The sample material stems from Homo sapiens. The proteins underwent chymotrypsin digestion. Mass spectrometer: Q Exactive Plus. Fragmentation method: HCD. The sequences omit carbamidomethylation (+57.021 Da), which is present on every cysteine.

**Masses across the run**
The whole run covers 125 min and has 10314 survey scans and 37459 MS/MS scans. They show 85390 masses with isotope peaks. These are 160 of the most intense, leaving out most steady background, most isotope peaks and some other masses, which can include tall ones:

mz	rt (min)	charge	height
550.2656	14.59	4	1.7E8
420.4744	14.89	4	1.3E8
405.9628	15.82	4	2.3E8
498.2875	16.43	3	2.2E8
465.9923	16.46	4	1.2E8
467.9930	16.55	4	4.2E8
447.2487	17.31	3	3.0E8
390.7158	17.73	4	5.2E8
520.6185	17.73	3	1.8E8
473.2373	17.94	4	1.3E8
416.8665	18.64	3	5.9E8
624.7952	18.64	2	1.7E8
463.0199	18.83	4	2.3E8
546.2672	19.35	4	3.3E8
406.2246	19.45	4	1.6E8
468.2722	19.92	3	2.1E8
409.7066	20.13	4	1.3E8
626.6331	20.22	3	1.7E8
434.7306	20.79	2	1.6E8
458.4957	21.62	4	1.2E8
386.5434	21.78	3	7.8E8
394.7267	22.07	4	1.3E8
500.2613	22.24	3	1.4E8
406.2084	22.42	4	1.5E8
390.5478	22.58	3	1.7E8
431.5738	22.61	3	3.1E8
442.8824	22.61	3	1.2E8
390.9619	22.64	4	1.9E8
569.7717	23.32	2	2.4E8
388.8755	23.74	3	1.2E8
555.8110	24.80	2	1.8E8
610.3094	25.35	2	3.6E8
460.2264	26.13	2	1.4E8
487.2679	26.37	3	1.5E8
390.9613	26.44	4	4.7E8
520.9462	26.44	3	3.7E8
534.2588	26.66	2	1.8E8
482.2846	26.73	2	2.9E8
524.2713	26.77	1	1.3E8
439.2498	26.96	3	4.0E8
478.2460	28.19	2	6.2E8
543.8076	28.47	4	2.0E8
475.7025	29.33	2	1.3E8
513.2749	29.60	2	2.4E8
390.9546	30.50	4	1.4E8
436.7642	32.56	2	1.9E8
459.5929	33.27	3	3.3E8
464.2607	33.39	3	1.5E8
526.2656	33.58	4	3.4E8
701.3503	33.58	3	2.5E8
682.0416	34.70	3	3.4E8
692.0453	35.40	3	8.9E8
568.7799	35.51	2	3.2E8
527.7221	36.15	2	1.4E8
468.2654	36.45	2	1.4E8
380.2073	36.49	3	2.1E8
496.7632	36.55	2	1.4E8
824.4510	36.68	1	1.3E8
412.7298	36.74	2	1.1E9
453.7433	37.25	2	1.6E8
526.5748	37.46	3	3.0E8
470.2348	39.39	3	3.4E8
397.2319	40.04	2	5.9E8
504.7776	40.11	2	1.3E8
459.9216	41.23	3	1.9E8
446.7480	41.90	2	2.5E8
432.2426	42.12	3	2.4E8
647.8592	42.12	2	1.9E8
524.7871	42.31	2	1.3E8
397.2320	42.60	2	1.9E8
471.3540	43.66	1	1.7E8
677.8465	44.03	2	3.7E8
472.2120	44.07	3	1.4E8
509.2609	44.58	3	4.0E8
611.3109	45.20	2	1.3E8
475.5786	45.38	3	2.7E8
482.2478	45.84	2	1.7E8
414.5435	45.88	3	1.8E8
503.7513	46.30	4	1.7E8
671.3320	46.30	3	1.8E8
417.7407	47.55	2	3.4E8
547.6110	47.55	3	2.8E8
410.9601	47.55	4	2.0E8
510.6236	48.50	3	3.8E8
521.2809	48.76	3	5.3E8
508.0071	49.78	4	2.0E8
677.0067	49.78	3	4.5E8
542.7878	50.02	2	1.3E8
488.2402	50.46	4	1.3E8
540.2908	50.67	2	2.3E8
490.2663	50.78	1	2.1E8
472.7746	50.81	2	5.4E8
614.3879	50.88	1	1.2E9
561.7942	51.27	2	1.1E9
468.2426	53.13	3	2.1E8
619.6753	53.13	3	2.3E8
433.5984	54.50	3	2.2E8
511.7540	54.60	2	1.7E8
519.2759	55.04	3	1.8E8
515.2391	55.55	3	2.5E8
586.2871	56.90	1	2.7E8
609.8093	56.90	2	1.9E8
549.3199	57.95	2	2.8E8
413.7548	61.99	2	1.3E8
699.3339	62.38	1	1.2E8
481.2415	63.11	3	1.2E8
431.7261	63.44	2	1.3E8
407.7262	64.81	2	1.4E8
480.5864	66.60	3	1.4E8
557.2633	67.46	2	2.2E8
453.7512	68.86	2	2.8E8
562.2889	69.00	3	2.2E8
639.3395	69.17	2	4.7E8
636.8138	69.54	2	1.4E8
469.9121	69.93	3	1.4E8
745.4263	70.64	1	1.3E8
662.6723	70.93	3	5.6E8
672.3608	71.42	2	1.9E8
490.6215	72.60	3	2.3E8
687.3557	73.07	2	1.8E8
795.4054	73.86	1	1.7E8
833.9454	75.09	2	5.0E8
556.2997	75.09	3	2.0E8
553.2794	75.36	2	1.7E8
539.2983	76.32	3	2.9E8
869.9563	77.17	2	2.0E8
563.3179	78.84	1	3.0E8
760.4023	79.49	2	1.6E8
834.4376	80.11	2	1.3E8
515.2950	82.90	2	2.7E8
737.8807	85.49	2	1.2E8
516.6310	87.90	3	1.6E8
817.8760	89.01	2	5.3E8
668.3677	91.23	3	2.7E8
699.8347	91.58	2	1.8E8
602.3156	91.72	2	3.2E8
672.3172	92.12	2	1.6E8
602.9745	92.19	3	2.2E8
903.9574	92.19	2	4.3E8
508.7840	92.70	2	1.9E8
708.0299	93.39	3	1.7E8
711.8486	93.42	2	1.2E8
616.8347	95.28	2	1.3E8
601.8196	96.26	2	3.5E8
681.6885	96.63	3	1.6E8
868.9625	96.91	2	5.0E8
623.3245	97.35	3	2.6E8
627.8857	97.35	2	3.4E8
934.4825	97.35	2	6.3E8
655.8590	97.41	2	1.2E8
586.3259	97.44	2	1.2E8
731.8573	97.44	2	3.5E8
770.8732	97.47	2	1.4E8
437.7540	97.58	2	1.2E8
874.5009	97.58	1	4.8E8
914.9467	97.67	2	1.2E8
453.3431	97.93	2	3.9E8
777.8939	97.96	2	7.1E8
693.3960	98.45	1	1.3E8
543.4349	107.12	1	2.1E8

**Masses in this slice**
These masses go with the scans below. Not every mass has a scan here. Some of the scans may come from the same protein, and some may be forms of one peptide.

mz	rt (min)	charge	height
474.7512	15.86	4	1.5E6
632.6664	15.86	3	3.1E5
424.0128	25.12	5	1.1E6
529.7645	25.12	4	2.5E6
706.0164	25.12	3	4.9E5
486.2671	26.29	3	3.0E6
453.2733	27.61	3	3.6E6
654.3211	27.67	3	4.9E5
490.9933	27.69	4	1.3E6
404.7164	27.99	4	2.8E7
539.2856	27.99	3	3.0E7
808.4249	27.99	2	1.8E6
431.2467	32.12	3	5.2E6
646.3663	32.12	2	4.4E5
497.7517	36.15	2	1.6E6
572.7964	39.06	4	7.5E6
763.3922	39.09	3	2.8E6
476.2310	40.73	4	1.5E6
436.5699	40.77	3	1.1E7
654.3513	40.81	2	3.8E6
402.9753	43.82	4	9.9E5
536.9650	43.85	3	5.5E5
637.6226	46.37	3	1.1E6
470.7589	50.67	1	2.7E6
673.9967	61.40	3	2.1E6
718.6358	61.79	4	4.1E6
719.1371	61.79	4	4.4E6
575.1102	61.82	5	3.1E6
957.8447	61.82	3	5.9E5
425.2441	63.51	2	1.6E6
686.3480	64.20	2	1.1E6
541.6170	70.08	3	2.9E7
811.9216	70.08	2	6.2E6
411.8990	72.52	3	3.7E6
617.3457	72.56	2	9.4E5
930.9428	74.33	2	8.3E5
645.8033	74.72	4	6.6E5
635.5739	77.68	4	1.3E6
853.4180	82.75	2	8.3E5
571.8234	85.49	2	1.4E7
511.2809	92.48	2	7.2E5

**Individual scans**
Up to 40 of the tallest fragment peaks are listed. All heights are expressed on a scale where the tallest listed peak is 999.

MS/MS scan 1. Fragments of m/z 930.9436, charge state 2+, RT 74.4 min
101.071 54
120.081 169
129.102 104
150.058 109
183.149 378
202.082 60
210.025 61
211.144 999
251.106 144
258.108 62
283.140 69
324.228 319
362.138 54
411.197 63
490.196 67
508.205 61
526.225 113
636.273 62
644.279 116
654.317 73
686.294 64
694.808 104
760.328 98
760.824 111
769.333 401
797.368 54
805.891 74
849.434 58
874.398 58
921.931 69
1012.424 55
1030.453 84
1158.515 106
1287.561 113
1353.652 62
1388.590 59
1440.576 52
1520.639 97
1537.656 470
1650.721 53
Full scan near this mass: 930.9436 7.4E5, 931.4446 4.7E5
Sequence: IPIPGQQDKDNFQETM
Assignment confidence: 99%
Lower-ranked matches: none in contention
Source protein: Myosin-10 (MYH10, P35580)
Assigned peaks:
* 101.07 = Imm-Q
* 120.08 = Imm-F
* 150.06 = y(1)
* 183.15 = a(2)
* 211.14 = b(2)
* 251.11 = y(2)
* 258.11 = internal QE
* 283.14 = internal PGQ
* 324.23 = b(3)
* 362.14 = y(3)-H2O
* 411.20 = internal PGQQ
* 490.20 = y(4)-H2O
* 508.21 = y(4)
* 526.23 = internal PGQQD
* 654.32 = internal PGQQDK
* 760.33 = y(13)-H2O^2+
* 760.82 = y(13)-NH3^2+
* 805.89 = b(14)^2+
* 874.40 = y(15)^2+
* 921.93 = precursor-H2O^2+
* 1520.64 = y(13)-NH3
* 1537.66 = y(13)

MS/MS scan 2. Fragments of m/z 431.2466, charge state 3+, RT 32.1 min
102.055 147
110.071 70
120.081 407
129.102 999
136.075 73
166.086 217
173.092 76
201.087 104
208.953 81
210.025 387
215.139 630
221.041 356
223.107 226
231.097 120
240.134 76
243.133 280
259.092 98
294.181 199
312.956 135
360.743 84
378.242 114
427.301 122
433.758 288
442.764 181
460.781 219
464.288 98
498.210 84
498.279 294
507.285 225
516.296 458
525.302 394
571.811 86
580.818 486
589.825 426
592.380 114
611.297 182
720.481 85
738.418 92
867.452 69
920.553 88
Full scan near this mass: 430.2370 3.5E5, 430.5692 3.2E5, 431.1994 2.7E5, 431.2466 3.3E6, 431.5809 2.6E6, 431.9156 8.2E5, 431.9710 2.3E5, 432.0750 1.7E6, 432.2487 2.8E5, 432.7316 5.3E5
Sequence: LEEAEKKGIKF
Assignment confidence: 99%
Lower-ranked matches: none in contention
Source protein: Myosin-10 (MYH10, P35580)
Assigned peaks:
* 102.06 = Imm-E
* 120.08 = Imm-F
* 166.09 = y(1)
* 173.09 = internal EA-CO
* 201.09 = internal EA
* 215.14 = a(2)
* 231.10 = internal EE-CO
* 243.13 = b(2)
* 259.09 = internal EE
* 294.18 = y(2)
* 360.74 = y(6)^2+
* 427.30 = internal KKGI
* 460.78 = y(8)^2+
* 464.29 = y(4)
* 516.30 = y(9)-H2O^2+
* 525.30 = y(9)^2+
* 580.82 = y(10)-H2O^2+
* 589.83 = y(10)^2+
* 592.38 = y(5)
* 720.48 = y(6)
* 867.45 = b(8)-H2O
* 920.55 = y(8)

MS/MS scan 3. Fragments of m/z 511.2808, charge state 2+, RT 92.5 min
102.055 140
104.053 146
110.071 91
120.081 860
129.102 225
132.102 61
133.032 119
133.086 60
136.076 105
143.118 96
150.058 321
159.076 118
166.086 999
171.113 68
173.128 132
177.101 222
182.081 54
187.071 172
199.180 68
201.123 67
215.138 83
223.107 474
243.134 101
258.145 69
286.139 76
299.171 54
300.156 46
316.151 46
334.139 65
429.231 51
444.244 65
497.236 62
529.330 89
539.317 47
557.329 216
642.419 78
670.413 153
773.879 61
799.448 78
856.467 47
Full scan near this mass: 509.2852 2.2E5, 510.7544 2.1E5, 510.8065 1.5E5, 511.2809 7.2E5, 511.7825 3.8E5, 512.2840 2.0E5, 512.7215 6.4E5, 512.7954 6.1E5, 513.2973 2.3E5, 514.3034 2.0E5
Sequence: KSDLLLEGF
Assignment confidence: 99%
Lower-ranked matches: none in contention
Source protein: Myosin-10 (MYH10, P35580)
Assigned peaks:
* 102.06 = Imm-E
* 120.08 = Imm-F
* 159.08 = internal EG-CO
* 166.09 = y(1)
* 187.07 = internal EG
* 215.14 = internal LE-CO
* 223.11 = y(2)
* 243.13 = internal LE
* 300.16 = internal LEG
* 316.15 = internal SDL
* 334.14 = y(3)-H2O
* 429.23 = internal SDLL
* 444.24 = b(4)
* 529.33 = a(5)
* 539.32 = b(5)-H2O
* 557.33 = b(5)
* 642.42 = a(6)
* 670.41 = b(6)
* 799.45 = b(7)
* 856.47 = b(8)

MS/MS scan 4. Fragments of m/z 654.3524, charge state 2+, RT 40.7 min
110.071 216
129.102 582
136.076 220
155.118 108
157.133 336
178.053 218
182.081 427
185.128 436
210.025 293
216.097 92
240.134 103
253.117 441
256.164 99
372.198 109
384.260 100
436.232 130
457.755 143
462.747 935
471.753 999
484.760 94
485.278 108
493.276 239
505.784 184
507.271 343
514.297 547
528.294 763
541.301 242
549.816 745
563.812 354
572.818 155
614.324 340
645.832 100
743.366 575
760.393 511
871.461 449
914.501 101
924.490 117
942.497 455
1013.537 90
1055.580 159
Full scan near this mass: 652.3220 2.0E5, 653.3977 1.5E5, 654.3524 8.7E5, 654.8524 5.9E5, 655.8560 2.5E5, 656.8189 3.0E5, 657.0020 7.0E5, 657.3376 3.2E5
Sequence: SQRLEEKALAY
Assignment confidence: 99%
Lower-ranked matches: none in contention
Source protein: Myosin-10 (MYH10, P35580)
Assigned peaks:
* 136.08 = Imm-Y
* 157.13 = internal AL-CO
* 182.08 = y(1)
* 185.13 = internal AL
* 216.10 = b(2)
* 253.12 = y(2)
* 256.16 = internal ALA
* 372.20 = b(3)
* 384.26 = internal KALA
* 436.23 = b(7)^2+
* 462.75 = b(8)-H2O^2+
* 471.75 = b(8)^2+
* 485.28 = b(4)
* 528.29 = b(9)^2+
* 563.81 = b(10)^2+
* 614.32 = b(5)
* 645.83 = precursor-NH3^2+
* 743.37 = b(6)
* 871.46 = b(7)
* 914.50 = a(8)
* 924.49 = b(8)-H2O
* 942.50 = b(8)
* 1055.58 = b(9)

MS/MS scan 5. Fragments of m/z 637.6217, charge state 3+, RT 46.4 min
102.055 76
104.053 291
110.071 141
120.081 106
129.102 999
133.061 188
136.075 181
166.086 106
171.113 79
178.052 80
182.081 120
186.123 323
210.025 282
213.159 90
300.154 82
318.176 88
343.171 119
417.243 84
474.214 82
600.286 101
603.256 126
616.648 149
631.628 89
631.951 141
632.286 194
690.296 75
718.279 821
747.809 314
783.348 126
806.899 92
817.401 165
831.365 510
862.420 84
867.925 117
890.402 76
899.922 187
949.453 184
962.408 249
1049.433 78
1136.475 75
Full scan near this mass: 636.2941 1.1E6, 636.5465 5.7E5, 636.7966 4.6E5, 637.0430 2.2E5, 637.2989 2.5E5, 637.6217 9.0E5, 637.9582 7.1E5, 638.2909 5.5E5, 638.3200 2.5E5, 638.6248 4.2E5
Sequence: RADMEDLMSSKDDVGKN
Assignment confidence: 99%
Lower-ranked matches: none in contention
Source protein: Myosin-10 (MYH10, P35580)
Assigned peaks:
* 102.06 = Imm-E
* 104.05 = Imm-M
* 133.06 = y(1)
* 186.12 = internal GK
* 318.18 = y(3)
* 343.17 = b(3)
* 417.24 = y(4)
* 474.21 = b(4)
* 603.26 = b(5)
* 631.95 = precursor-NH3^3+
* 632.29 = precursor-NH3^3+ isotope
* 690.30 = b(12)^2+
* 718.28 = b(6)
* 747.81 = b(13)^2+
* 831.37 = b(7)
* 862.42 = y(8)
* 949.45 = y(9)
* 962.41 = b(8)
* 1049.43 = b(9)
* 1136.48 = b(10)

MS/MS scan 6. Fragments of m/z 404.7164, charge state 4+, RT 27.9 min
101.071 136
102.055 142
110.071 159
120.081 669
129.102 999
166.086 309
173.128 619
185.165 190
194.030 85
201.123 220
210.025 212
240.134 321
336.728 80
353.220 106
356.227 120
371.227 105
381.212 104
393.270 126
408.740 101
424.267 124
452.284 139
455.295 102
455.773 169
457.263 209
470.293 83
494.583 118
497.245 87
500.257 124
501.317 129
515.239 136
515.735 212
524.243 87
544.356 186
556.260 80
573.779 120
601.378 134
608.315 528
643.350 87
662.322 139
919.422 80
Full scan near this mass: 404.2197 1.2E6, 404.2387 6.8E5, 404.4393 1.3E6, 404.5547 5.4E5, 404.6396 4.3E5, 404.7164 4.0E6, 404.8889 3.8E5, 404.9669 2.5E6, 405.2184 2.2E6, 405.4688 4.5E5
Sequence: VEKLVQEQGSHSKF
Assignment confidence: 90%
Lower-ranked matches: none in contention
Source protein: Myosin-10 (MYH10, P35580)
Assigned peaks:
* 101.07 = Imm-Q
* 102.06 = Imm-E
* 110.07 = Imm-H
* 120.08 = Imm-F
* 166.09 = y(1)
* 201.12 = a(2)
* 371.23 = internal EKL
* 381.21 = y(3)
* 452.28 = b(4)-H2O
* 470.29 = b(4)
* 500.26 = y(4)-H2O
* 515.24 = y(9)-H2O^2+
* 515.74 = y(9)-NH3^2+
* 524.24 = y(9)^2+
* 573.78 = y(10)^2+
* 662.32 = y(6)
* 919.42 = y(8)

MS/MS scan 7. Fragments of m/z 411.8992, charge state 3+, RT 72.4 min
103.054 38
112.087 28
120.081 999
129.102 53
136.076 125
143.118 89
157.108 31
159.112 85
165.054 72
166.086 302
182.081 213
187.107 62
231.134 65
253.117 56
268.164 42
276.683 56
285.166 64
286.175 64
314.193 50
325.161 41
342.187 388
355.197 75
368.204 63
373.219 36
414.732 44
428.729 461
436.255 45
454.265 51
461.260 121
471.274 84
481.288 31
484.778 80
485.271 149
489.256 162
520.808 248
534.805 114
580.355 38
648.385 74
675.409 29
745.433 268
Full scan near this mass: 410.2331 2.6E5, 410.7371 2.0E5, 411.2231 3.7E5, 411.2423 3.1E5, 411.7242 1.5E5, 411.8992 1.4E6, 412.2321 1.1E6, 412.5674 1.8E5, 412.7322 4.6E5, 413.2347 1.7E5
Sequence: RQGFPNRIVF
Assignment confidence: 99%
Lower-ranked matches: none in contention
Source protein: Myosin-10 (MYH10, P35580) (or a close relative)
Assigned peaks:
* 112.09 = Imm-R-NH3
* 120.08 = Imm-F
* 166.09 = y(1)
* 285.17 = b(2)
* 314.19 = a(3)
* 325.16 = b(3)-NH3
* 342.19 = b(3)
* 368.20 = internal PNR
* 373.22 = y(6)^2+
* 428.73 = b(7)^2+
* 461.26 = a(4)
* 481.29 = internal PNRI
* 485.27 = b(8)^2+
* 489.26 = b(4)
* 534.81 = b(9)^2+
* 580.36 = internal PNRIV
* 648.39 = y(5)
* 745.43 = y(6)

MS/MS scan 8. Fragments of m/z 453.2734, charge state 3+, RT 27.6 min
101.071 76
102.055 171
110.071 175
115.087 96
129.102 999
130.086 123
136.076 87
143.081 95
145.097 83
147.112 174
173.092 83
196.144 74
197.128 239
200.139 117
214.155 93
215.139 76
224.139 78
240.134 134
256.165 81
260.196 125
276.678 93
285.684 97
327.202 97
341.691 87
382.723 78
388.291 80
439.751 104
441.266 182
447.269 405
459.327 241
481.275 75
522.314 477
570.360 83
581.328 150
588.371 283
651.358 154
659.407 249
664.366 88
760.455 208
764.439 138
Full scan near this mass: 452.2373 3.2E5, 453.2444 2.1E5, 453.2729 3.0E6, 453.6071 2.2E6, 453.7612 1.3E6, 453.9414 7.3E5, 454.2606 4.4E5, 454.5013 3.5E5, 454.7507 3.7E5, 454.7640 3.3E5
Sequence: QLEKVTAEAKIK
Assignment confidence: 99%
Lower-ranked matches: none in contention
Source protein: Myosin-10 (MYH10, P35580) (or a close relative)
Assigned peaks:
* 101.07 = a(1)
* 102.06 = Imm-E
* 129.10 = y(1)-H2O
* 130.09 = y(1)-NH3
* 145.10 = internal TA-CO
* 147.11 = y(1)
* 173.09 = internal TA
* 200.14 = internal AK
* 214.16 = a(2)
* 224.14 = b(2)-H2O
* 260.20 = y(2)
* 285.68 = y(5)-H2O^2+
* 341.69 = b(6)-NH3^2+
* 388.29 = y(3)
* 447.27 = precursor-H2O^3+
* 459.33 = y(4)
* 481.28 = b(4)-H2O
* 570.36 = y(5)-H2O
* 581.33 = b(5)-NH3
* 588.37 = y(5)
* 659.41 = y(6)
* 760.46 = y(7)

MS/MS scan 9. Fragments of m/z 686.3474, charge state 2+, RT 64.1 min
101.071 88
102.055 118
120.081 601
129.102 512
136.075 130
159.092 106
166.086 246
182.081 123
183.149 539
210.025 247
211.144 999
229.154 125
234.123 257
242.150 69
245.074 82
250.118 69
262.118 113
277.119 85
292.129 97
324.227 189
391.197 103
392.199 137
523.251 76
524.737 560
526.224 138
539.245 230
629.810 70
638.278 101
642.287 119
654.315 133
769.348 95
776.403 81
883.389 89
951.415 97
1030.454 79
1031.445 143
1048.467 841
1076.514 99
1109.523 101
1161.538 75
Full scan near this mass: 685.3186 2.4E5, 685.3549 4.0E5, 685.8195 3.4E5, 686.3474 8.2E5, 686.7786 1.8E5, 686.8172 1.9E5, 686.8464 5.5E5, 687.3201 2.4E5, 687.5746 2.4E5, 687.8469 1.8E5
Compared with scan 1, the neutral mass is about 489.19 Da lighter. The peaks in common include scan 1's b(2) and b(3). Moved by the same mass, divided by the ion's charge: that scan's y(13) to 1048.47 (y(9) here), y(15)^2+ to 629.81 (y(11)^2+ here).
Sequence: IPIPGQQDKDNF
Assignment confidence: 99%
Lower-ranked matches: none in contention
Source protein: Myosin-10 (MYH10, P35580)
Assigned peaks:
* 101.07 = Imm-Q
* 120.08 = Imm-F
* 166.09 = y(1)
* 183.15 = a(2)
* 211.14 = b(2)
* 262.12 = y(2)-H2O
* 324.23 = b(3)
* 523.25 = y(4)
* 524.74 = y(9)^2+
* 526.22 = internal PGQQD
* 629.81 = y(11)^2+
* 638.28 = y(5)
* 654.32 = internal PGQQDK
* 951.42 = y(8)
* 1030.45 = y(9)-H2O
* 1031.45 = y(9)-NH3
* 1048.47 = y(9)

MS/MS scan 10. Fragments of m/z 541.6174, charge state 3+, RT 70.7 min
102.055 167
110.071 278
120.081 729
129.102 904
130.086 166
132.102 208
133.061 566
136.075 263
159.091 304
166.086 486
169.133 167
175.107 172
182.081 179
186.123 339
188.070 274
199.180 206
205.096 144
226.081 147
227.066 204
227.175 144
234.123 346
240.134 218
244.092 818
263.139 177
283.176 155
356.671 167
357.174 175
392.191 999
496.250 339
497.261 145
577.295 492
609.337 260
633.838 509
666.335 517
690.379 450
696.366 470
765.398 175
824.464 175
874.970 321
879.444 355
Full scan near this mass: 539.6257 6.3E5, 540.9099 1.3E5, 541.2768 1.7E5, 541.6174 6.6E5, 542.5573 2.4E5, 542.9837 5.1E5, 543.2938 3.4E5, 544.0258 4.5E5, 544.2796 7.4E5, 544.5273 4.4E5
Sequence: DQLLAEEKSISARY
Assignment confidence: 99%
Lower-ranked matches: none in contention
Source protein: Myosin-10 (MYH10, P35580)
Assigned peaks:
* 102.06 = Imm-E
* 136.08 = Imm-Y
* 182.08 = y(1)
* 199.18 = internal LL-CO
* 226.08 = b(2)-H2O
* 227.07 = b(2)-NH3
* 227.18 = internal LL
* 244.09 = b(2)
* 357.17 = b(3)
* 392.19 = y(3)-NH3
* 496.25 = y(4)
* 577.30 = y(10)^2+
* 609.34 = y(5)
* 633.84 = y(11)^2+
* 690.38 = y(12)^2+
* 696.37 = y(6)
* 824.46 = y(7)

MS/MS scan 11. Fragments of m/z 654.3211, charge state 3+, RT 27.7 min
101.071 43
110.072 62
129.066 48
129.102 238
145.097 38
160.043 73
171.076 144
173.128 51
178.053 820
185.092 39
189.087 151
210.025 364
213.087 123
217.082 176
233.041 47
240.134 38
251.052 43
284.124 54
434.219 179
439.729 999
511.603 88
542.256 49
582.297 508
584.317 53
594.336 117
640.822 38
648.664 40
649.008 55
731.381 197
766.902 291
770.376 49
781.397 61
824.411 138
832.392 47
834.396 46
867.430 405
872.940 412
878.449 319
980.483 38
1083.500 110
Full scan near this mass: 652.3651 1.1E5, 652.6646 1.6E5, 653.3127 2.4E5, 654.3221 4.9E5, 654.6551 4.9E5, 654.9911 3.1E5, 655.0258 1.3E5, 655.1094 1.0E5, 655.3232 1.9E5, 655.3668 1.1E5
Sequence: TDPDAPSRKDPKYREW
Assignment confidence: 90%
Lower-ranked matches: none in contention
Source protein: Phosphatidylethanolamine-binding protein 1 (PEBP1, P30086)
Assigned peaks:
* 185.09 = internal PS
* 189.09 = a(2)
* 213.09 = internal DP
* 217.08 = b(2)
* 284.12 = internal PDA
* 439.73 = y(6)^2+
* 542.26 = b(10)^2+
* 582.30 = y(14)^3+
* 584.32 = internal PSRKD
* 731.38 = y(11)^2+
* 766.90 = y(12)^2+
* 781.40 = y(5)
* 824.41 = y(13)^2+
* 872.94 = y(14)^2+
* 878.45 = y(6)
* 1083.50 = b(10)

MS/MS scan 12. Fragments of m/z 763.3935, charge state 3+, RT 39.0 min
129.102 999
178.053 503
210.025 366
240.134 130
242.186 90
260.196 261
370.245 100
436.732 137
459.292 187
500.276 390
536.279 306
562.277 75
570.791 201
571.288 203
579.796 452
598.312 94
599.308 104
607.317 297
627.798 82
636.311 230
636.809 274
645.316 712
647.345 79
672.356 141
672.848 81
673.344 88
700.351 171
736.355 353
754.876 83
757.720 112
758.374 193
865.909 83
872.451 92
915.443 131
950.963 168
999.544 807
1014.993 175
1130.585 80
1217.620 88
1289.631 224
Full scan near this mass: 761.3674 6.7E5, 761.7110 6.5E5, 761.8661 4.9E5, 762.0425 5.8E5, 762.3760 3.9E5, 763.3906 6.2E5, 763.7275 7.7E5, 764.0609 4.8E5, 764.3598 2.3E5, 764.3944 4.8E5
Sequence: KKERNTDQASMPENTVAQKL
Assignment confidence: 99%
Lower-ranked matches: none in contention
Source protein: Myosin-10 (MYH10, P35580)
Assigned peaks:
* 129.10 = b(2)^2+
* 242.19 = y(2)-H2O
* 260.20 = y(2)
* 370.25 = y(3)-H2O
* 436.73 = b(7)^2+
* 459.29 = y(4)
* 500.28 = y(9)^2+
* 536.28 = b(9)^2+
* 570.79 = b(10)-H2O^2+
* 571.29 = b(10)-NH3^2+
* 579.80 = b(10)^2+
* 636.31 = b(11)-H2O^2+
* 636.81 = b(11)-H2O^2+ isotope
* 645.32 = b(11)^2+
* 700.35 = y(13)-NH3^2+
* 757.72 = precursor-NH3^3+
* 865.91 = b(15)^2+
* 872.45 = b(7)
* 915.44 = b(16)^2+
* 950.96 = b(17)^2+
* 999.54 = y(9)
* 1014.99 = b(18)^2+
* 1130.59 = y(10)
* 1217.62 = y(11)
* 1289.63 = b(11)

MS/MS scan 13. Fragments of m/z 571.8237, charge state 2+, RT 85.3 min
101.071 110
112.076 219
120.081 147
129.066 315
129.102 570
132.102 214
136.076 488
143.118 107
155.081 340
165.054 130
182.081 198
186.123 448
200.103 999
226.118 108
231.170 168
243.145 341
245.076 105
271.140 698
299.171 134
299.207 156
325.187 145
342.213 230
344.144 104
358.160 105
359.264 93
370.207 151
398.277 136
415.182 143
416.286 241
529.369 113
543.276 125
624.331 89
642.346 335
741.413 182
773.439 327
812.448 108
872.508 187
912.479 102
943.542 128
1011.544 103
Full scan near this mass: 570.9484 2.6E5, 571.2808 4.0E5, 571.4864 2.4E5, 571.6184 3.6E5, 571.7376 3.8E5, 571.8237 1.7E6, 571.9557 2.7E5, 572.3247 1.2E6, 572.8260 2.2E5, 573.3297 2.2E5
Sequence: AGAAVDELGKVL
Assignment confidence: 99%
Lower-ranked matches: none in contention
Source protein: Phosphatidylethanolamine-binding protein 1 (PEBP1, P30086)
Assigned peaks:
* 101.07 = a(2)
* 129.07 = b(2)
* 132.10 = y(1)
* 186.12 = internal GK
* 200.10 = b(3)
* 231.17 = y(2)
* 243.15 = a(4)
* 245.08 = internal DE
* 271.14 = b(4)
* 299.17 = internal GAAV
* 299.21 = internal LGK
* 342.21 = a(5)
* 344.14 = internal VDE
* 358.16 = internal DEL
* 359.26 = y(3)
* 370.21 = b(5)
* 398.28 = y(4)-H2O
* 415.18 = internal AVDE
* 416.29 = y(4)
* 529.37 = y(5)
* 773.44 = y(7)
* 872.51 = y(8)
* 912.48 = b(10)
* 943.54 = y(9)
* 1011.54 = b(11)

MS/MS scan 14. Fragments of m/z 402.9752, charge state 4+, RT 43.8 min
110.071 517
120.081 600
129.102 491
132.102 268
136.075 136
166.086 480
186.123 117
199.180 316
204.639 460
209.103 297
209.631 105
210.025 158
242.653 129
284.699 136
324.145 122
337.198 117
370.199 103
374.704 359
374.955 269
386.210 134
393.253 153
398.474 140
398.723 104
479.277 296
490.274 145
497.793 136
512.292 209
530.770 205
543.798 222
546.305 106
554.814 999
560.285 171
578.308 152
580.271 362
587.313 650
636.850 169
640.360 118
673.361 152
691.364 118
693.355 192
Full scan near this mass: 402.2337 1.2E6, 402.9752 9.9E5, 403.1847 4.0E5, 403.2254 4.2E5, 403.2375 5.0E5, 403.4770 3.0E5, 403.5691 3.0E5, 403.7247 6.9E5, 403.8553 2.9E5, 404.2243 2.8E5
Sequence: HAKVSEGDRLRVEL
Assignment confidence: 99%
Lower-ranked matches: none in contention
Source protein: Myosin-10 (MYH10, P35580)
Assigned peaks:
* 110.07 = Imm-H
* 132.10 = y(1)
* 209.10 = b(2)
* 209.63 = b(4)-H2O^2+
* 337.20 = b(3)
* 393.25 = y(6)^2+
* 398.47 = precursor-H2O^4+
* 398.72 = precursor-NH3^4+
* 479.28 = y(8)^2+
* 543.80 = y(9)^2+
* 578.31 = y(10)-H2O^2+
* 587.31 = y(10)^2+
* 636.85 = y(11)^2+

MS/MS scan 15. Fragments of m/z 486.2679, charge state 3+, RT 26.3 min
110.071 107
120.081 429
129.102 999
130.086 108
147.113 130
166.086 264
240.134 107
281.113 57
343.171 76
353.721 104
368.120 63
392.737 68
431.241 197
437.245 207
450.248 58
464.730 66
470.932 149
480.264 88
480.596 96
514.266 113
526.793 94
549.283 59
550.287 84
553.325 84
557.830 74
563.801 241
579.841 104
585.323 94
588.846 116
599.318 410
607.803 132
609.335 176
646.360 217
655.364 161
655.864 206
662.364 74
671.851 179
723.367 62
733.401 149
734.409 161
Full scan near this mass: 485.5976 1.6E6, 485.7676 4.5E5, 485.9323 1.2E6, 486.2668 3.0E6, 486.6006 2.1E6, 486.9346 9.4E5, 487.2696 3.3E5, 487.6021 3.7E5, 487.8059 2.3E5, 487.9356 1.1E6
Sequence: [Gln->pyro-Glu]-QKPRQLKDKADF
Assignment confidence: 90%
Lower-ranked matches: none in contention
Source protein: Myosin-10 (MYH10, P35580)
Assigned peaks:
* 120.08 = Imm-F
* 166.09 = y(1)
* 240.13 = b(2)
* 281.11 = y(2)
* 480.26 = precursor-H2O^3+
* 480.60 = precursor-NH3^3+
* 553.33 = b(9)^2+
* 579.84 = b(10)-H2O^2+
* 588.85 = b(10)^2+
* 609.34 = y(10)^2+
* 646.36 = b(11)^2+
* 723.37 = y(6)

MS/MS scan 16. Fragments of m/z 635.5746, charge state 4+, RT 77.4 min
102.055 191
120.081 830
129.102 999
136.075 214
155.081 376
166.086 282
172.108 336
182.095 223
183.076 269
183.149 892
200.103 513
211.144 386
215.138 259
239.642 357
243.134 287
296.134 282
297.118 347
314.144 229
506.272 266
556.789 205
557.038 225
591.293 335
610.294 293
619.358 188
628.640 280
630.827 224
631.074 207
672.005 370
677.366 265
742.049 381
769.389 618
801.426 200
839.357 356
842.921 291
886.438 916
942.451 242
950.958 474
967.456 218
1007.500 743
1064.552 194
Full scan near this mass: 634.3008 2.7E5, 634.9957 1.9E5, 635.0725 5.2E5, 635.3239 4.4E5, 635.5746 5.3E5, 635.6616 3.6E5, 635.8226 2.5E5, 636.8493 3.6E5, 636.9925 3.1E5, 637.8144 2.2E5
Sequence: QANPILESFGNAKTVKNDNSSRF via the M+2 peak
Assignment confidence: 99%
Lower-ranked matches: none in contention
Source protein: Myosin-10 (MYH10, P35580)
Assigned peaks:
* 102.06 = Imm-E
* 120.08 = Imm-F
* 166.09 = y(1)
* 172.11 = a(2)
* 182.10 = b(2)-H2O
* 183.08 = b(2)-NH3
* 183.15 = internal PI-CO
* 200.10 = b(2)
* 211.14 = internal PI
* 215.14 = internal LE-CO
* 243.13 = internal LE
* 296.13 = b(3)-H2O
* 297.12 = b(3)-NH3
* 314.14 = b(3)
* 506.27 = b(5)-H2O
* 556.79 = y(20)^4+
* 557.04 = y(20)^4+ isotope
* 591.29 = y(16)^3+
* 610.29 = y(5)
* 619.36 = b(6)-H2O
* 672.01 = y(18)^3+
* 742.05 = y(20)^3+
* 769.39 = y(14)^2+
* 839.36 = y(7)
* 842.92 = y(15)^2+
* 886.44 = y(16)^2+
* 942.45 = y(17)-NH3^2+
* 950.96 = y(17)^2+
* 967.46 = y(8)
* 1007.50 = y(18)^2+

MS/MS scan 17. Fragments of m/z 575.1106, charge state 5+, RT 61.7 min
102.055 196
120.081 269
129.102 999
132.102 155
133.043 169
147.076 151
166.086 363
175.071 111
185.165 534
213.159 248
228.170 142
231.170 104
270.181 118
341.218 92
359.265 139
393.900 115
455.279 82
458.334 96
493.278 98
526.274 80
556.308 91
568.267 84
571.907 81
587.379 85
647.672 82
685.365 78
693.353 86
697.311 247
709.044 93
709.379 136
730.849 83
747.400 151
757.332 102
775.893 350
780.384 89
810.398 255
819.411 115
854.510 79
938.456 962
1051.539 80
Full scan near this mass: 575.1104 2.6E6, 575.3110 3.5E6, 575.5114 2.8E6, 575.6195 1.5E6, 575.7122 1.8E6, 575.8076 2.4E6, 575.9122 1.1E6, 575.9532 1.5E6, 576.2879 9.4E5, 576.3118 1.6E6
Sequence: KANLEKNKQGLETDNKELACEVKVL
Assignment confidence: 90%
Lower-ranked matches: none in contention
Source protein: Myosin-10 (MYH10, P35580)
Assigned peaks:
* 102.06 = Imm-E
* 132.10 = y(1)
* 133.04 = Imm-C(cam)
* 231.17 = y(2)
* 359.27 = y(3)
* 458.33 = y(4)
* 556.31 = b(5)
* 587.38 = y(5)
* 647.67 = b(17)^3+
* 685.37 = b(18)^3+
* 709.04 = b(19)^3+
* 709.38 = b(19)^3+ isotope
* 747.40 = y(6)
Further peaks fit a co-eluting peptide: VLGALEETRY (2+), giving b(2) 213.16, b(3) 270.18, b(4) 341.22, y(5) 697.31, y(6) 810.40, y(8) 938.46, y(9) 1051.54

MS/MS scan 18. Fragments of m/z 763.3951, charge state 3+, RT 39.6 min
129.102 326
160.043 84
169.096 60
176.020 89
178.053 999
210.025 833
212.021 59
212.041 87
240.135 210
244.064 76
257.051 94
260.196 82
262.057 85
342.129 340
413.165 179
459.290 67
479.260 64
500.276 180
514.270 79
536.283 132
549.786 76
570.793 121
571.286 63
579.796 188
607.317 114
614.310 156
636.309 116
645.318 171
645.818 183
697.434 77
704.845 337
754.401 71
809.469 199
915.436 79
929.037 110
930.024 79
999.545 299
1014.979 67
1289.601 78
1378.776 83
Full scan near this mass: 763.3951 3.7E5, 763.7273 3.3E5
Same precursor as scan 12. Shared peaks include scan 12's b(10)^2+, b(11)^2+, b(16)^2+, b(18)^2+, y(2), y(4), y(9) and y(9)^2+.
Sequence: KKERNTDQASMPENTVAQKL
Assignment confidence: 90%
Lower-ranked matches: none in contention
Source protein: Myosin-10 (MYH10, P35580)
Assigned peaks:
* 129.10 = b(2)^2+
* 260.20 = y(2)
* 459.29 = y(4)
* 500.28 = y(9)^2+
* 536.28 = b(9)^2+
* 570.79 = b(10)-H2O^2+
* 571.29 = b(10)-NH3^2+
* 579.80 = b(10)^2+
* 636.31 = b(11)-H2O^2+
* 645.32 = b(11)^2+
* 645.82 = b(11)^2+ isotope
* 915.44 = b(16)^2+
* 999.55 = y(9)
* 1014.98 = b(18)^2+

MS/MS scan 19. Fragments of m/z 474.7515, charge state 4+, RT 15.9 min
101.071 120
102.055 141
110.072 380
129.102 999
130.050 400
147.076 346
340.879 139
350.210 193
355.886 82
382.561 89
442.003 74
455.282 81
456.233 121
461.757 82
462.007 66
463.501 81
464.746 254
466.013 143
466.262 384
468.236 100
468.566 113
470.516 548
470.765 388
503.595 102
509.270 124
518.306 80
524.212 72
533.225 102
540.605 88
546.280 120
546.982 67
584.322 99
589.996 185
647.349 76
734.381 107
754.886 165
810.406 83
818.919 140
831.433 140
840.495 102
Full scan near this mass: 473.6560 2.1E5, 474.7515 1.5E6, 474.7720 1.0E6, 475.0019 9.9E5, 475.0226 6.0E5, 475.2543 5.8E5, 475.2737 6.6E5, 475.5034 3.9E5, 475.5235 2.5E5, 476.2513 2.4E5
Sequence: KKALEEETKNHEAQIQ
Assignment confidence: 90%
Lower-ranked matches: none in contention
Source protein: Myosin-10 (MYH10, P35580)
Assigned peaks:
* 101.07 = Imm-Q
* 102.06 = Imm-E
* 110.07 = Imm-H
* 129.10 = b(2)^2+
* 130.05 = y(1)-NH3
* 147.08 = y(1)
* 503.60 = b(13)^3+
* 546.28 = b(14)^3+
* 754.89 = b(13)^2+
* 810.41 = b(14)-NH3^2+
* 818.92 = b(14)^2+

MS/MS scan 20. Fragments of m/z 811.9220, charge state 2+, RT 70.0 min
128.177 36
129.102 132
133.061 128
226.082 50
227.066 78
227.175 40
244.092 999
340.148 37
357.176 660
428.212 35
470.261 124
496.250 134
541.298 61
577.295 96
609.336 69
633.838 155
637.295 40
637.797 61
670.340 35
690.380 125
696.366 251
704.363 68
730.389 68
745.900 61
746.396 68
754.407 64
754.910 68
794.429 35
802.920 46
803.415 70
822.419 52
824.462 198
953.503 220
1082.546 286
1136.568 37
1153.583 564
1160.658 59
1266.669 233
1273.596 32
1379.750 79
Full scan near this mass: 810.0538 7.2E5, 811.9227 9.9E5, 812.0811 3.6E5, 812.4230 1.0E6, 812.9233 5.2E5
Same neutral mass as scan 10, at another charge. Recurring here: that scan's b(3), y(4), y(5), y(6), y(7), y(10)^2+, y(11)^2+ and y(12)^2+.
Sequence: DQLLAEEKSISARY
Assignment confidence: 99%
Lower-ranked matches: none in contention
Source protein: Myosin-10 (MYH10, P35580)
Assigned peaks:
* 226.08 = b(2)-H2O
* 227.07 = b(2)-NH3
* 227.18 = internal LL
* 244.09 = b(2)
* 340.15 = b(3)-NH3
* 357.18 = b(3)
* 470.26 = b(4)
* 496.25 = y(4)
* 541.30 = b(5)
* 577.30 = y(10)^2+
* 609.34 = y(5)
* 633.84 = y(11)^2+
* 670.34 = b(6)
* 690.38 = y(12)^2+
* 696.37 = y(6)
* 745.90 = y(13)-NH3^2+
* 746.40 = y(13)-NH3^2+ isotope
* 754.41 = y(13)^2+
* 754.91 = y(13)^2+ isotope
* 802.92 = precursor-H2O^2+
* 803.42 = precursor-NH3^2+
* 824.46 = y(7)
* 953.50 = y(8)
* 1082.55 = y(9)
* 1153.58 = y(10)
* 1266.67 = y(11)
* 1379.75 = y(12)

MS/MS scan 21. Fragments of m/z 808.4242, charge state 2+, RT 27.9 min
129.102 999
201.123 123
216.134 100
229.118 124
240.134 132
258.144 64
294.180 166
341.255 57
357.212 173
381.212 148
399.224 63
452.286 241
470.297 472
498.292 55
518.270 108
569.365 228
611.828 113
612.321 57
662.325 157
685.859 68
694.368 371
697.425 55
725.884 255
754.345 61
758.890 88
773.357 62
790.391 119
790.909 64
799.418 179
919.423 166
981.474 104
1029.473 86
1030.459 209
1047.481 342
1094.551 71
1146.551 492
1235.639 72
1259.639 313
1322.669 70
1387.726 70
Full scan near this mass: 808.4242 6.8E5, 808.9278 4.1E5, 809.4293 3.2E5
Same neutral mass as scan 6, at another charge and at about the same time. Recurring here: scan 6's b(4), y(3), y(6) and y(8).
Sequence: VEKLVQEQGSHSKF
Assignment confidence: 99%
Lower-ranked matches: none in contention
Source protein: Myosin-10 (MYH10, P35580)
Assigned peaks:
* 201.12 = a(2)
* 216.13 = internal SK
* 229.12 = b(2)
* 240.13 = internal EK-H2O
* 258.14 = internal EK
* 294.18 = y(2)
* 341.26 = internal KLV
* 357.21 = b(3)
* 381.21 = y(3)
* 452.29 = b(4)-H2O
* 470.30 = b(4)
* 518.27 = y(4)
* 569.37 = b(5)
* 662.33 = y(6)
* 685.86 = y(12)-NH3^2+
* 694.37 = y(12)^2+
* 697.43 = b(6)
* 725.88 = b(13)^2+
* 758.89 = y(13)^2+
* 773.36 = y(7)-NH3
* 799.42 = precursor-H2O^2+
* 919.42 = y(8)
* 1029.47 = y(9)-H2O
* 1030.46 = y(9)-NH3
* 1047.48 = y(9)
* 1146.55 = y(10)
* 1235.64 = b(11)
* 1259.64 = y(11)
* 1322.67 = b(12)
* 1387.73 = y(12)

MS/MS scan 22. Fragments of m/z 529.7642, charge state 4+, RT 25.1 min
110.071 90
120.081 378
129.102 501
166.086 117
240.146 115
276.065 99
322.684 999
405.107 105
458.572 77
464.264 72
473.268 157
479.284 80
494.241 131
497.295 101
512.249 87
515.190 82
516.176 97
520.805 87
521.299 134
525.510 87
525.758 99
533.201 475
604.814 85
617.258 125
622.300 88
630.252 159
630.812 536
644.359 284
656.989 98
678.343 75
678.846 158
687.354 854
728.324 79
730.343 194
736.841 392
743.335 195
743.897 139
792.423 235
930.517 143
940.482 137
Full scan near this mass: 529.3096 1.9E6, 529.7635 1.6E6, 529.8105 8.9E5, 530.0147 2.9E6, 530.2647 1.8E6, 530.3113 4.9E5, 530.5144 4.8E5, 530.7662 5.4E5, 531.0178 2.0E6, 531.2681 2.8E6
Sequence: KCDEPILSNRSGDHRGKF
Assignment confidence: 90%
Lower-ranked matches: none in contention
Source protein: Phosphatidylethanolamine-binding protein 1 (PEBP1, P30086)
Assigned peaks:
* 110.07 = Imm-H
* 120.08 = Imm-F
* 166.09 = y(1)
* 276.07 = internal CD
* 322.68 = y(5)^2+
* 405.11 = internal CDE
* 458.57 = y(12)^3+
* 479.28 = internal HRGK
* 515.19 = b(4)-H2O
* 516.18 = b(4)-NH3
* 525.51 = precursor-NH3^4+
* 525.76 = precursor-NH3^4+ isotope
* 533.20 = b(4)
* 622.30 = y(11)-NH3^2+
* 630.25 = b(5)
* 630.81 = y(11)^2+
* 644.36 = y(5)
* 678.34 = y(12)-H2O^2+
* 678.85 = y(12)-NH3^2+
* 687.35 = y(12)^2+
* 728.32 = b(13)-NH3^2+
* 736.84 = b(13)^2+
* 743.34 = b(6)
* 743.90 = y(13)^2+
* 792.42 = y(14)^2+

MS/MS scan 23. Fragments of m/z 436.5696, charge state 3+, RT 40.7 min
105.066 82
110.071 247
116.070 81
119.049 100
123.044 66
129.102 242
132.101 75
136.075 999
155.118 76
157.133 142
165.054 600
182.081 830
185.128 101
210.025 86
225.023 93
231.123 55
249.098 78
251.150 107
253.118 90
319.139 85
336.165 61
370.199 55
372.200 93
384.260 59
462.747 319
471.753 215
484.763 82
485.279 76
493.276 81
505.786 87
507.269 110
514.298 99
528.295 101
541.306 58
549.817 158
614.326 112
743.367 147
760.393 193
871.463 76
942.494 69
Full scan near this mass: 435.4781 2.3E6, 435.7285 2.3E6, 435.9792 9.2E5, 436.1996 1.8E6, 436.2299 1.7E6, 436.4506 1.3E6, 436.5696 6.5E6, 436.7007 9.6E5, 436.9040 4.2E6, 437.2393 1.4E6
The same neutral mass as scan 4, at another charge and at about the same time. The peaks in common include that scan's b(5), b(6), b(7), b(8), b(8)^2+, b(9)^2+, y(1) and y(2).
Sequence: SQRLEEKALAY
Assignment confidence: 99%
Lower-ranked matches: none in contention
Source protein: Myosin-10 (MYH10, P35580)
Assigned peaks:
* 136.08 = Imm-Y
* 157.13 = internal AL-CO
* 182.08 = y(1)
* 185.13 = internal AL
* 253.12 = y(2)
* 372.20 = b(3)
* 384.26 = internal KALA
* 462.75 = b(8)-H2O^2+
* 471.75 = b(8)^2+
* 485.28 = b(4)
* 528.30 = b(9)^2+
* 614.33 = b(5)
* 743.37 = b(6)
* 871.46 = b(7)
* 942.49 = b(8)

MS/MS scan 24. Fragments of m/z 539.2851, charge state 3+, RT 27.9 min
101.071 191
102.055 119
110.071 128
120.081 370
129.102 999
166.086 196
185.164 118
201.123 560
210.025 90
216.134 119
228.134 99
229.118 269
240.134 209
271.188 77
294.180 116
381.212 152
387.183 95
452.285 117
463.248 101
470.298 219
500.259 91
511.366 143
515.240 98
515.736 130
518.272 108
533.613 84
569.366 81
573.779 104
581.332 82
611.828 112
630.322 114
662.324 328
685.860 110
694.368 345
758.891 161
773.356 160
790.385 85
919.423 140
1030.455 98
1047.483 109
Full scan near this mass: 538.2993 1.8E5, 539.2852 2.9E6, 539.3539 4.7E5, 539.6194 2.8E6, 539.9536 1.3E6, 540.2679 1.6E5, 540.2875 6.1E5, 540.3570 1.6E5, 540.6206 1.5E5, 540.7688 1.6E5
Same neutral mass as scan 21, at another charge and at about the same time. Recurring here: that scan's y(2), y(3), y(4), y(6), y(8), y(9), y(12)^2+ and y(13)^2+.
Sequence: VEKLVQEQGSHSKF
Assignment confidence: 99%
Lower-ranked matches: none in contention
Source protein: Myosin-10 (MYH10, P35580)
Assigned peaks:
* 101.07 = Imm-Q
* 102.06 = Imm-E
* 110.07 = Imm-H
* 120.08 = Imm-F
* 166.09 = y(1)
* 201.12 = a(2)
* 216.13 = internal SK
* 228.13 = internal VQ
* 229.12 = b(2)
* 294.18 = y(2)
* 381.21 = y(3)
* 387.18 = y(7)-NH3^2+
* 452.29 = b(4)-H2O
* 463.25 = y(12)^3+
* 470.30 = b(4)
* 500.26 = y(4)-H2O
* 515.24 = y(9)-H2O^2+
* 515.74 = y(9)-NH3^2+
* 518.27 = y(4)
* 533.61 = precursor-NH3^3+
* 569.37 = b(5)
* 573.78 = y(10)^2+
* 630.32 = y(11)^2+
* 662.32 = y(6)
* 685.86 = y(12)-NH3^2+
* 694.37 = y(12)^2+
* 758.89 = y(13)^2+
* 773.36 = y(7)-NH3
* 790.39 = y(7)
* 919.42 = y(8)
* 1030.46 = y(9)-NH3
* 1047.48 = y(9)

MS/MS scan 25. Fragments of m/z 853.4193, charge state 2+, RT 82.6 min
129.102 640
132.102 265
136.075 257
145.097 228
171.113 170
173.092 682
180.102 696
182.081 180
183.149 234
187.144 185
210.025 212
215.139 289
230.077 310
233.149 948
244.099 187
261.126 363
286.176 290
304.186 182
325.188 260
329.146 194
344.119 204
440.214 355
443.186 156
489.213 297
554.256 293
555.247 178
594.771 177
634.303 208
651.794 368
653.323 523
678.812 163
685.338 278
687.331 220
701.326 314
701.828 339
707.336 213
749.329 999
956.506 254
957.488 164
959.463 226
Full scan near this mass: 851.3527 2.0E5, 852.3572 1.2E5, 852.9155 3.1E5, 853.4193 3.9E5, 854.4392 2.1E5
Sequence: LM[Oxidation]KNMDPLNDNVATL via the M+1 peak
Assignment confidence: 98%
Lower-ranked matches: none in contention
Source protein: Myosin-10 (MYH10, P35580)
Assigned peaks:
* 132.10 = y(1)
* 215.14 = y(2)-H2O
* 233.15 = y(2)
* 261.13 = b(2)
* 286.18 = y(3)-H2O
* 304.19 = y(3)
* 325.19 = internal PLN
* 329.15 = internal DNV
* 344.12 = internal NDN
* 440.21 = internal DPLN
* 443.19 = internal NDNV
* 489.21 = internal KNMD
* 554.26 = internal PLNDN
* 594.77 = b(10)^2+
* 634.30 = b(5)
* 651.79 = b(11)^2+
* 653.32 = internal PLNDNV
* 701.33 = b(12)^2+
* 701.83 = b(12)^2+ isotope
* 749.33 = b(6)
* 956.51 = y(9)
* 959.46 = b(8)

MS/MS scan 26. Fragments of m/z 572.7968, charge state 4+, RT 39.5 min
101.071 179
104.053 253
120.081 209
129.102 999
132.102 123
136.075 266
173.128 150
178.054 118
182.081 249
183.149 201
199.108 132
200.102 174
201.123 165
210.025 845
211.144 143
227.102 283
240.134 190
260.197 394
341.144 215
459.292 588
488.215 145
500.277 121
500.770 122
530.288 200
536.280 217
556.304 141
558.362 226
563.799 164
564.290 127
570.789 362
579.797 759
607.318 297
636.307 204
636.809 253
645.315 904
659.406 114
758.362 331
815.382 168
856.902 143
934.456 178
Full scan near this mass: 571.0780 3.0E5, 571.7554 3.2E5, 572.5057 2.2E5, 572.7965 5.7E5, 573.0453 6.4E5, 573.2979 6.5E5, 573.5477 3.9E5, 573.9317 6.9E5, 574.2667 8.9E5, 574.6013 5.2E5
The same neutral mass as scan 12, in a different charge state. Recurring here: scan 12's b(2)^2+, b(9)^2+, b(10)^2+, b(11)^2+, y(2), y(4) and y(9)^2+.
Sequence: KKERNTDQASMPENTVAQKL
Assignment confidence: 99%
Lower-ranked matches: none in contention
Source protein: Myosin-10 (MYH10, P35580)
Assigned peaks:
* 101.07 = Imm-Q
* 104.05 = Imm-M
* 129.10 = b(2)^2+
* 132.10 = y(1)
* 173.13 = internal TV-CO
* 199.11 = internal PE-CO
* 200.10 = internal QA
* 201.12 = internal TV
* 227.10 = internal PE
* 260.20 = y(2)
* 341.14 = internal PEN
* 459.29 = y(4)
* 500.28 = y(9)^2+
* 536.28 = b(9)^2+
* 558.36 = y(5)
* 570.79 = b(10)-H2O^2+
* 579.80 = b(10)^2+
* 636.31 = b(11)-H2O^2+
* 636.81 = b(11)-NH3^2+
* 645.32 = b(11)^2+
* 659.41 = y(6)
* 758.36 = b(13)^2+
* 815.38 = b(14)^2+
* 856.90 = b(15)-H2O^2+

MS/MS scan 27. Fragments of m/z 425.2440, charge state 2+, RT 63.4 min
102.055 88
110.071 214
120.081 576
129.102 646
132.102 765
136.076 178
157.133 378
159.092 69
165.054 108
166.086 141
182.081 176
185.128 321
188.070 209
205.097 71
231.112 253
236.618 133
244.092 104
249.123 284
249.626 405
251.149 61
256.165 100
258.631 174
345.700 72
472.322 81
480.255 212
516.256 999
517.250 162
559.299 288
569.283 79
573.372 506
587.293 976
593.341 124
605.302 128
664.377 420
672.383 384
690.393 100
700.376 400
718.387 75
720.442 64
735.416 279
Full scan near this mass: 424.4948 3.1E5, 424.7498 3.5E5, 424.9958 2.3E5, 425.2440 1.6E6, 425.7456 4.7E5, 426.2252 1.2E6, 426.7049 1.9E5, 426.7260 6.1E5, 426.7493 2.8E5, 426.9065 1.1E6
Sequence: EFTRAIL
Assignment confidence: 99%
Lower-ranked matches: none in contention
Source protein: Myosin-10 (MYH10, P35580)
Assigned peaks:
* 102.06 = a(1)
* 120.08 = Imm-F
* 132.10 = y(1)
* 157.13 = internal AI-CO
* 185.13 = internal AI
* 249.12 = a(2)
* 258.63 = b(4)-H2O^2+
* 472.32 = y(4)
* 516.26 = b(4)-H2O
* 573.37 = y(5)
* 587.29 = b(5)-H2O
* 605.30 = b(5)
* 690.39 = a(6)
* 700.38 = b(6)-H2O
* 718.39 = b(6)
* 720.44 = y(6)

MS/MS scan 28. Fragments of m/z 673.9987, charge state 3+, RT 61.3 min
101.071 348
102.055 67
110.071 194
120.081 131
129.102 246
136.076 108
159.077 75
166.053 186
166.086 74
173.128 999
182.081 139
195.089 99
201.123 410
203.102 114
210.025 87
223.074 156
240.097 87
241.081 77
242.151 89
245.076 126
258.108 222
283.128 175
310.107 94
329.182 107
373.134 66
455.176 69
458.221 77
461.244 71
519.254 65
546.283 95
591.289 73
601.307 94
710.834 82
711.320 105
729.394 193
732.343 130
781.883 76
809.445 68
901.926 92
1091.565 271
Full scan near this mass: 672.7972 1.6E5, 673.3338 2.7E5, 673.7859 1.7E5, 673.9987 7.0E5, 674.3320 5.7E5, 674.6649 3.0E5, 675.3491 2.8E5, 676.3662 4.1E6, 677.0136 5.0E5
Sequence: SLQEVDEQPQHPLHVTY
Assignment confidence: 99%
Lower-ranked matches: none in contention
Source protein: Phosphatidylethanolamine-binding protein 1 (PEBP1, P30086)
Assigned peaks:
* 101.07 = Imm-Q
* 102.06 = Imm-E
* 110.07 = Imm-H
* 136.08 = Imm-Y
* 173.13 = a(2)
* 182.08 = y(1)
* 201.12 = b(2)
* 240.10 = internal QE-H2O
* 242.15 = internal LQ
* 245.08 = internal DE
* 258.11 = internal QE
* 283.13 = y(2)
* 329.18 = b(3)
* 373.13 = internal DEQ
* 458.22 = b(4)
* 519.25 = y(4)
* 546.28 = y(9)^2+
* 601.31 = y(10)-H2O^2+
* 729.39 = y(6)
* 732.34 = y(12)^2+
* 781.88 = y(13)^2+
* 901.93 = y(15)-NH3^2+
* 1091.57 = y(9)

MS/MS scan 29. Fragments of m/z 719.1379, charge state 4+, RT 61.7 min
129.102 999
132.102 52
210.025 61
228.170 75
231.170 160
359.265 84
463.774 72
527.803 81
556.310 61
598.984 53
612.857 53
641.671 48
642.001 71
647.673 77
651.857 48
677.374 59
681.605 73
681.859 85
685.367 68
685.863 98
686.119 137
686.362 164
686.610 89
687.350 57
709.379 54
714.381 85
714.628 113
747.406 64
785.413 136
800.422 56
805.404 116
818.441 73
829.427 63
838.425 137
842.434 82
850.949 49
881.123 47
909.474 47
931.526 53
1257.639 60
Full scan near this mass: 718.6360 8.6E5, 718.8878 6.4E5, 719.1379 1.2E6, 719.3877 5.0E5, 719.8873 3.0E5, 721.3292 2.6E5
Sequence: KANLEKNKQGLETDNKELACEVKVL via the M+2 peak
Assignment confidence: 99%
Lower-ranked matches: none in contention
Source protein: Myosin-10 (MYH10, P35580)
Assigned peaks:
* 132.10 = y(1)
* 228.17 = internal VK
* 231.17 = y(2)
* 359.27 = y(3)
* 463.77 = b(8)^2+
* 527.80 = b(9)^2+
* 556.31 = b(5)
* 612.86 = b(11)^2+
* 647.67 = b(17)^3+
* 651.86 = y(11)^2+
* 677.37 = b(12)^2+
* 685.37 = b(18)^3+
* 686.61 = y(24)^4+
* 714.38 = precursor-NH3^4+
* 714.63 = precursor-NH3^4+ isotope
* 747.41 = y(6)
* 785.41 = b(14)^2+
* 805.40 = b(21)^3+
* 818.44 = y(7)
* 838.43 = b(22)^3+
* 842.43 = b(15)^2+
* 881.12 = b(23)^3+
* 909.47 = y(16)^2+
* 931.53 = y(8)

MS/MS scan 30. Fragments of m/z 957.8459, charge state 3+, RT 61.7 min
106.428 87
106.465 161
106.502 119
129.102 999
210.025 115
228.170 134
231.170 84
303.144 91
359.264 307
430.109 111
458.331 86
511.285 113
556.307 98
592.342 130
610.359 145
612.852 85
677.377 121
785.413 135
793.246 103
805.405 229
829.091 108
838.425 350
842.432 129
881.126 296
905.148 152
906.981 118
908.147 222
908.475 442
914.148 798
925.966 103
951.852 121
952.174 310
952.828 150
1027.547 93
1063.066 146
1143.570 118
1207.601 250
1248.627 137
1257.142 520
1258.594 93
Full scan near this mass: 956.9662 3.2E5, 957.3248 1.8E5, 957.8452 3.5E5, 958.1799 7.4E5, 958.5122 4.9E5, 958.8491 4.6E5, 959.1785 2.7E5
Same neutral mass as scan 17, at another charge and at about the same time. Shared peaks include that scan's b(5), y(2), y(3) and y(4).
Sequence: KANLEKNKQGLETDNKELACEVKVL
Assignment confidence: 90%
Lower-ranked matches: none in contention
Source protein: Myosin-10 (MYH10, P35580)
Assigned peaks:
* 231.17 = y(2)
* 359.26 = y(3)
* 458.33 = y(4)
* 556.31 = b(5)
* 612.85 = b(11)^2+
* 677.38 = b(12)^2+
* 785.41 = b(14)^2+
* 842.43 = b(15)^2+
* 951.85 = precursor-H2O^3+
* 952.17 = precursor-NH3^3+
* 1027.55 = b(18)^2+
* 1063.07 = b(19)^2+
* 1207.60 = b(21)^2+
* 1248.63 = b(22)-NH3^2+
* 1257.14 = b(22)^2+

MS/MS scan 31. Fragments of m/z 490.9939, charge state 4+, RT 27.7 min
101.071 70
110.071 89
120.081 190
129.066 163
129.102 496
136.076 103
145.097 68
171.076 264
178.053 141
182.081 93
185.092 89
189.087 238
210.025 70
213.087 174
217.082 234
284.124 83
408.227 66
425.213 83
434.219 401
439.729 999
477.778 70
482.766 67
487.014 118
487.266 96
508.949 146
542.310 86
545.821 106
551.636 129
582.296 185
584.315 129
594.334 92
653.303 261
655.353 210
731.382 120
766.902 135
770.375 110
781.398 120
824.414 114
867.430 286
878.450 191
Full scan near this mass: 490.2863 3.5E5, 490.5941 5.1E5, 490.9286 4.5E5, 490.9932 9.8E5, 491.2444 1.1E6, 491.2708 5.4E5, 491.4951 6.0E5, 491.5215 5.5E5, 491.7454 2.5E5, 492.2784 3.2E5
The same neutral mass as scan 11, in a different charge state and at about the same time. Shared peaks include scan 11's b(2), y(5), y(6), y(6)^2+, y(11)^2+, y(12)^2+, y(13)^2+ and y(14)^3+.
Sequence: TDPDAPSRKDPKYREW
Assignment confidence: 90%
Lower-ranked matches: none in contention
Source protein: Phosphatidylethanolamine-binding protein 1 (PEBP1, P30086)
Assigned peaks:
* 136.08 = Imm-Y
* 189.09 = a(2)
* 217.08 = b(2)
* 284.12 = internal PDA
* 439.73 = y(6)^2+
* 582.30 = y(14)^3+
* 584.32 = internal PSRKD
* 653.30 = y(4)
* 731.38 = y(11)^2+
* 766.90 = y(12)^2+
* 781.40 = y(5)
* 824.41 = y(13)^2+
* 878.45 = y(6)

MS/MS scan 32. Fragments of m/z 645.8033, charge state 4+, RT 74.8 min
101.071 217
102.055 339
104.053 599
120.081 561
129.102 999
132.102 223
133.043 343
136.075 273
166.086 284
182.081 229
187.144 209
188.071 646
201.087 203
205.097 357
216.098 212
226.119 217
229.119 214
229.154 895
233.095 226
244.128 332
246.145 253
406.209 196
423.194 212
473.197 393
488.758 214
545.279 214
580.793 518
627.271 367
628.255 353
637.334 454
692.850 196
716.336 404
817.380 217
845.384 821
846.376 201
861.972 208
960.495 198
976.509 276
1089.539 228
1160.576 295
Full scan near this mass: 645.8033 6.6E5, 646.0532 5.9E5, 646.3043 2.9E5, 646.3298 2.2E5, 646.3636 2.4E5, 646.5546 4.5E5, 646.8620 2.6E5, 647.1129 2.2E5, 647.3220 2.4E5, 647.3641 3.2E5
Sequence: MEDRIAECSSQLAEEEEKAKNL
Assignment confidence: 90%
Lower-ranked matches: none in contention
Source protein: Myosin-10 (MYH10, P35580)
Assigned peaks:
* 101.07 = Imm-Q
* 102.06 = Imm-E
* 104.05 = Imm-M
* 132.10 = y(1)
* 133.04 = Imm-C(cam)
* 229.12 = y(2)-NH3
* 233.10 = a(2)
* 246.15 = y(2)
* 423.19 = b(7)^2+
* 545.28 = y(9)^2+
* 580.79 = y(10)^2+
* 637.33 = y(11)^2+
* 692.85 = y(12)-NH3^2+
* 716.34 = b(6)
* 845.38 = b(7)
* 960.50 = y(8)
* 1089.54 = y(9)
* 1160.58 = y(10)

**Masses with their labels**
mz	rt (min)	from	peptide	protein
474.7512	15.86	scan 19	KKALEEETKNHEAQIQ	MYH10
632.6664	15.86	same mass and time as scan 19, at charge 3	KKALEEETKNHEAQIQ	MYH10
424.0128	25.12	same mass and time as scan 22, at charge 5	KCDEPILSNRSGDHRGKF	PEBP1
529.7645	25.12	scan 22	KCDEPILSNRSGDHRGKF	PEBP1
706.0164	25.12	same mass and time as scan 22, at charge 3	KCDEPILSNRSGDHRGKF	PEBP1
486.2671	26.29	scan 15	[Gln->pyro-Glu]-QKPRQLKDKADF	MYH10
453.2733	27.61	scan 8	QLEKVTAEAKIK	MYH10 (or a close relative)
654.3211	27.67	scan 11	TDPDAPSRKDPKYREW	PEBP1
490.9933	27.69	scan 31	TDPDAPSRKDPKYREW	PEBP1
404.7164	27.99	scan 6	VEKLVQEQGSHSKF	MYH10
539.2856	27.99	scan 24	VEKLVQEQGSHSKF	MYH10
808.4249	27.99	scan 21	VEKLVQEQGSHSKF	MYH10
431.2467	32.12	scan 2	LEEAEKKGIKF	MYH10
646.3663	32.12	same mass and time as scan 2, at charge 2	LEEAEKKGIKF	MYH10
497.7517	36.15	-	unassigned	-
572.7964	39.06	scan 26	KKERNTDQASMPENTVAQKL	MYH10
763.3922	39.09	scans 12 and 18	KKERNTDQASMPENTVAQKL	MYH10
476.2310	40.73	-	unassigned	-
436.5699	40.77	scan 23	SQRLEEKALAY	MYH10
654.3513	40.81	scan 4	SQRLEEKALAY	MYH10
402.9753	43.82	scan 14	HAKVSEGDRLRVEL	MYH10
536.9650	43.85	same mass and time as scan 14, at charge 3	HAKVSEGDRLRVEL	MYH10
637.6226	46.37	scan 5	RADMEDLMSSKDDVGKN	MYH10
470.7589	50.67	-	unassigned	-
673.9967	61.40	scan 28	SLQEVDEQPQHPLHVTY	PEBP1
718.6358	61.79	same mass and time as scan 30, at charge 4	KANLEKNKQGLETDNKELACEVKVL	MYH10
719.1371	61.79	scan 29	KANLEKNKQGLETDNKELACEVKVL via the M+2 peak	MYH10
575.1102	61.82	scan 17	KANLEKNKQGLETDNKELACEVKVL	MYH10
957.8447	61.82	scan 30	KANLEKNKQGLETDNKELACEVKVL	MYH10
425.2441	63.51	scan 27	EFTRAIL	MYH10
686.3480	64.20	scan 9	IPIPGQQDKDNF	MYH10
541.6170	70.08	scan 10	DQLLAEEKSISARY	MYH10
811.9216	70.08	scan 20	DQLLAEEKSISARY	MYH10
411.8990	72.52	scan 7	RQGFPNRIVF	MYH10 (or a close relative)
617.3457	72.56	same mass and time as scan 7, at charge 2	RQGFPNRIVF	MYH10 (or a close relative)
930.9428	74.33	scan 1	IPIPGQQDKDNFQETM	MYH10
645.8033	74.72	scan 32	MEDRIAECSSQLAEEEEKAKNL	MYH10
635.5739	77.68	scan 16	QANPILESFGNAKTVKNDNSSRF via the M+2 peak	MYH10
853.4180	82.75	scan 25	LM[Oxidation]KNMDPLNDNVATL via the M+1 peak	MYH10
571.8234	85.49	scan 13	AGAAVDELGKVL	PEBP1
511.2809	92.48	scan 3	KSDLLLEGF	MYH10

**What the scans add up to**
- Scans 1, 2, 3, 4, 5, 6, 7, 8, 9, 10, 12, 14, 15, 16, 17, 18, 19, 20, 21, 23, 24, 25, 26, 27, 29, 30 and 32: 19 peptides of Myosin-10 (MYH10, P35580). These scans cover residues 220-242, 296-304, 315-330, 362-381, 391-397, 550-575, 592-606, 712-721, 970-981, 1004-1025, 1180-1195, 1219-1243, 1265-1278, 1296-1306, 1405-1415, 1454-1467 and 1510-1526 of its 1976 residues. 2 of the peptides could also come from a close relative.
- Scans 11, 13, 22, 28 and 31: 4 peptides of Phosphatidylethanolamine-binding protein 1 (PEBP1, P30086). These scans cover residues 13-41, 69-84 and 132-149 of its 187 residues.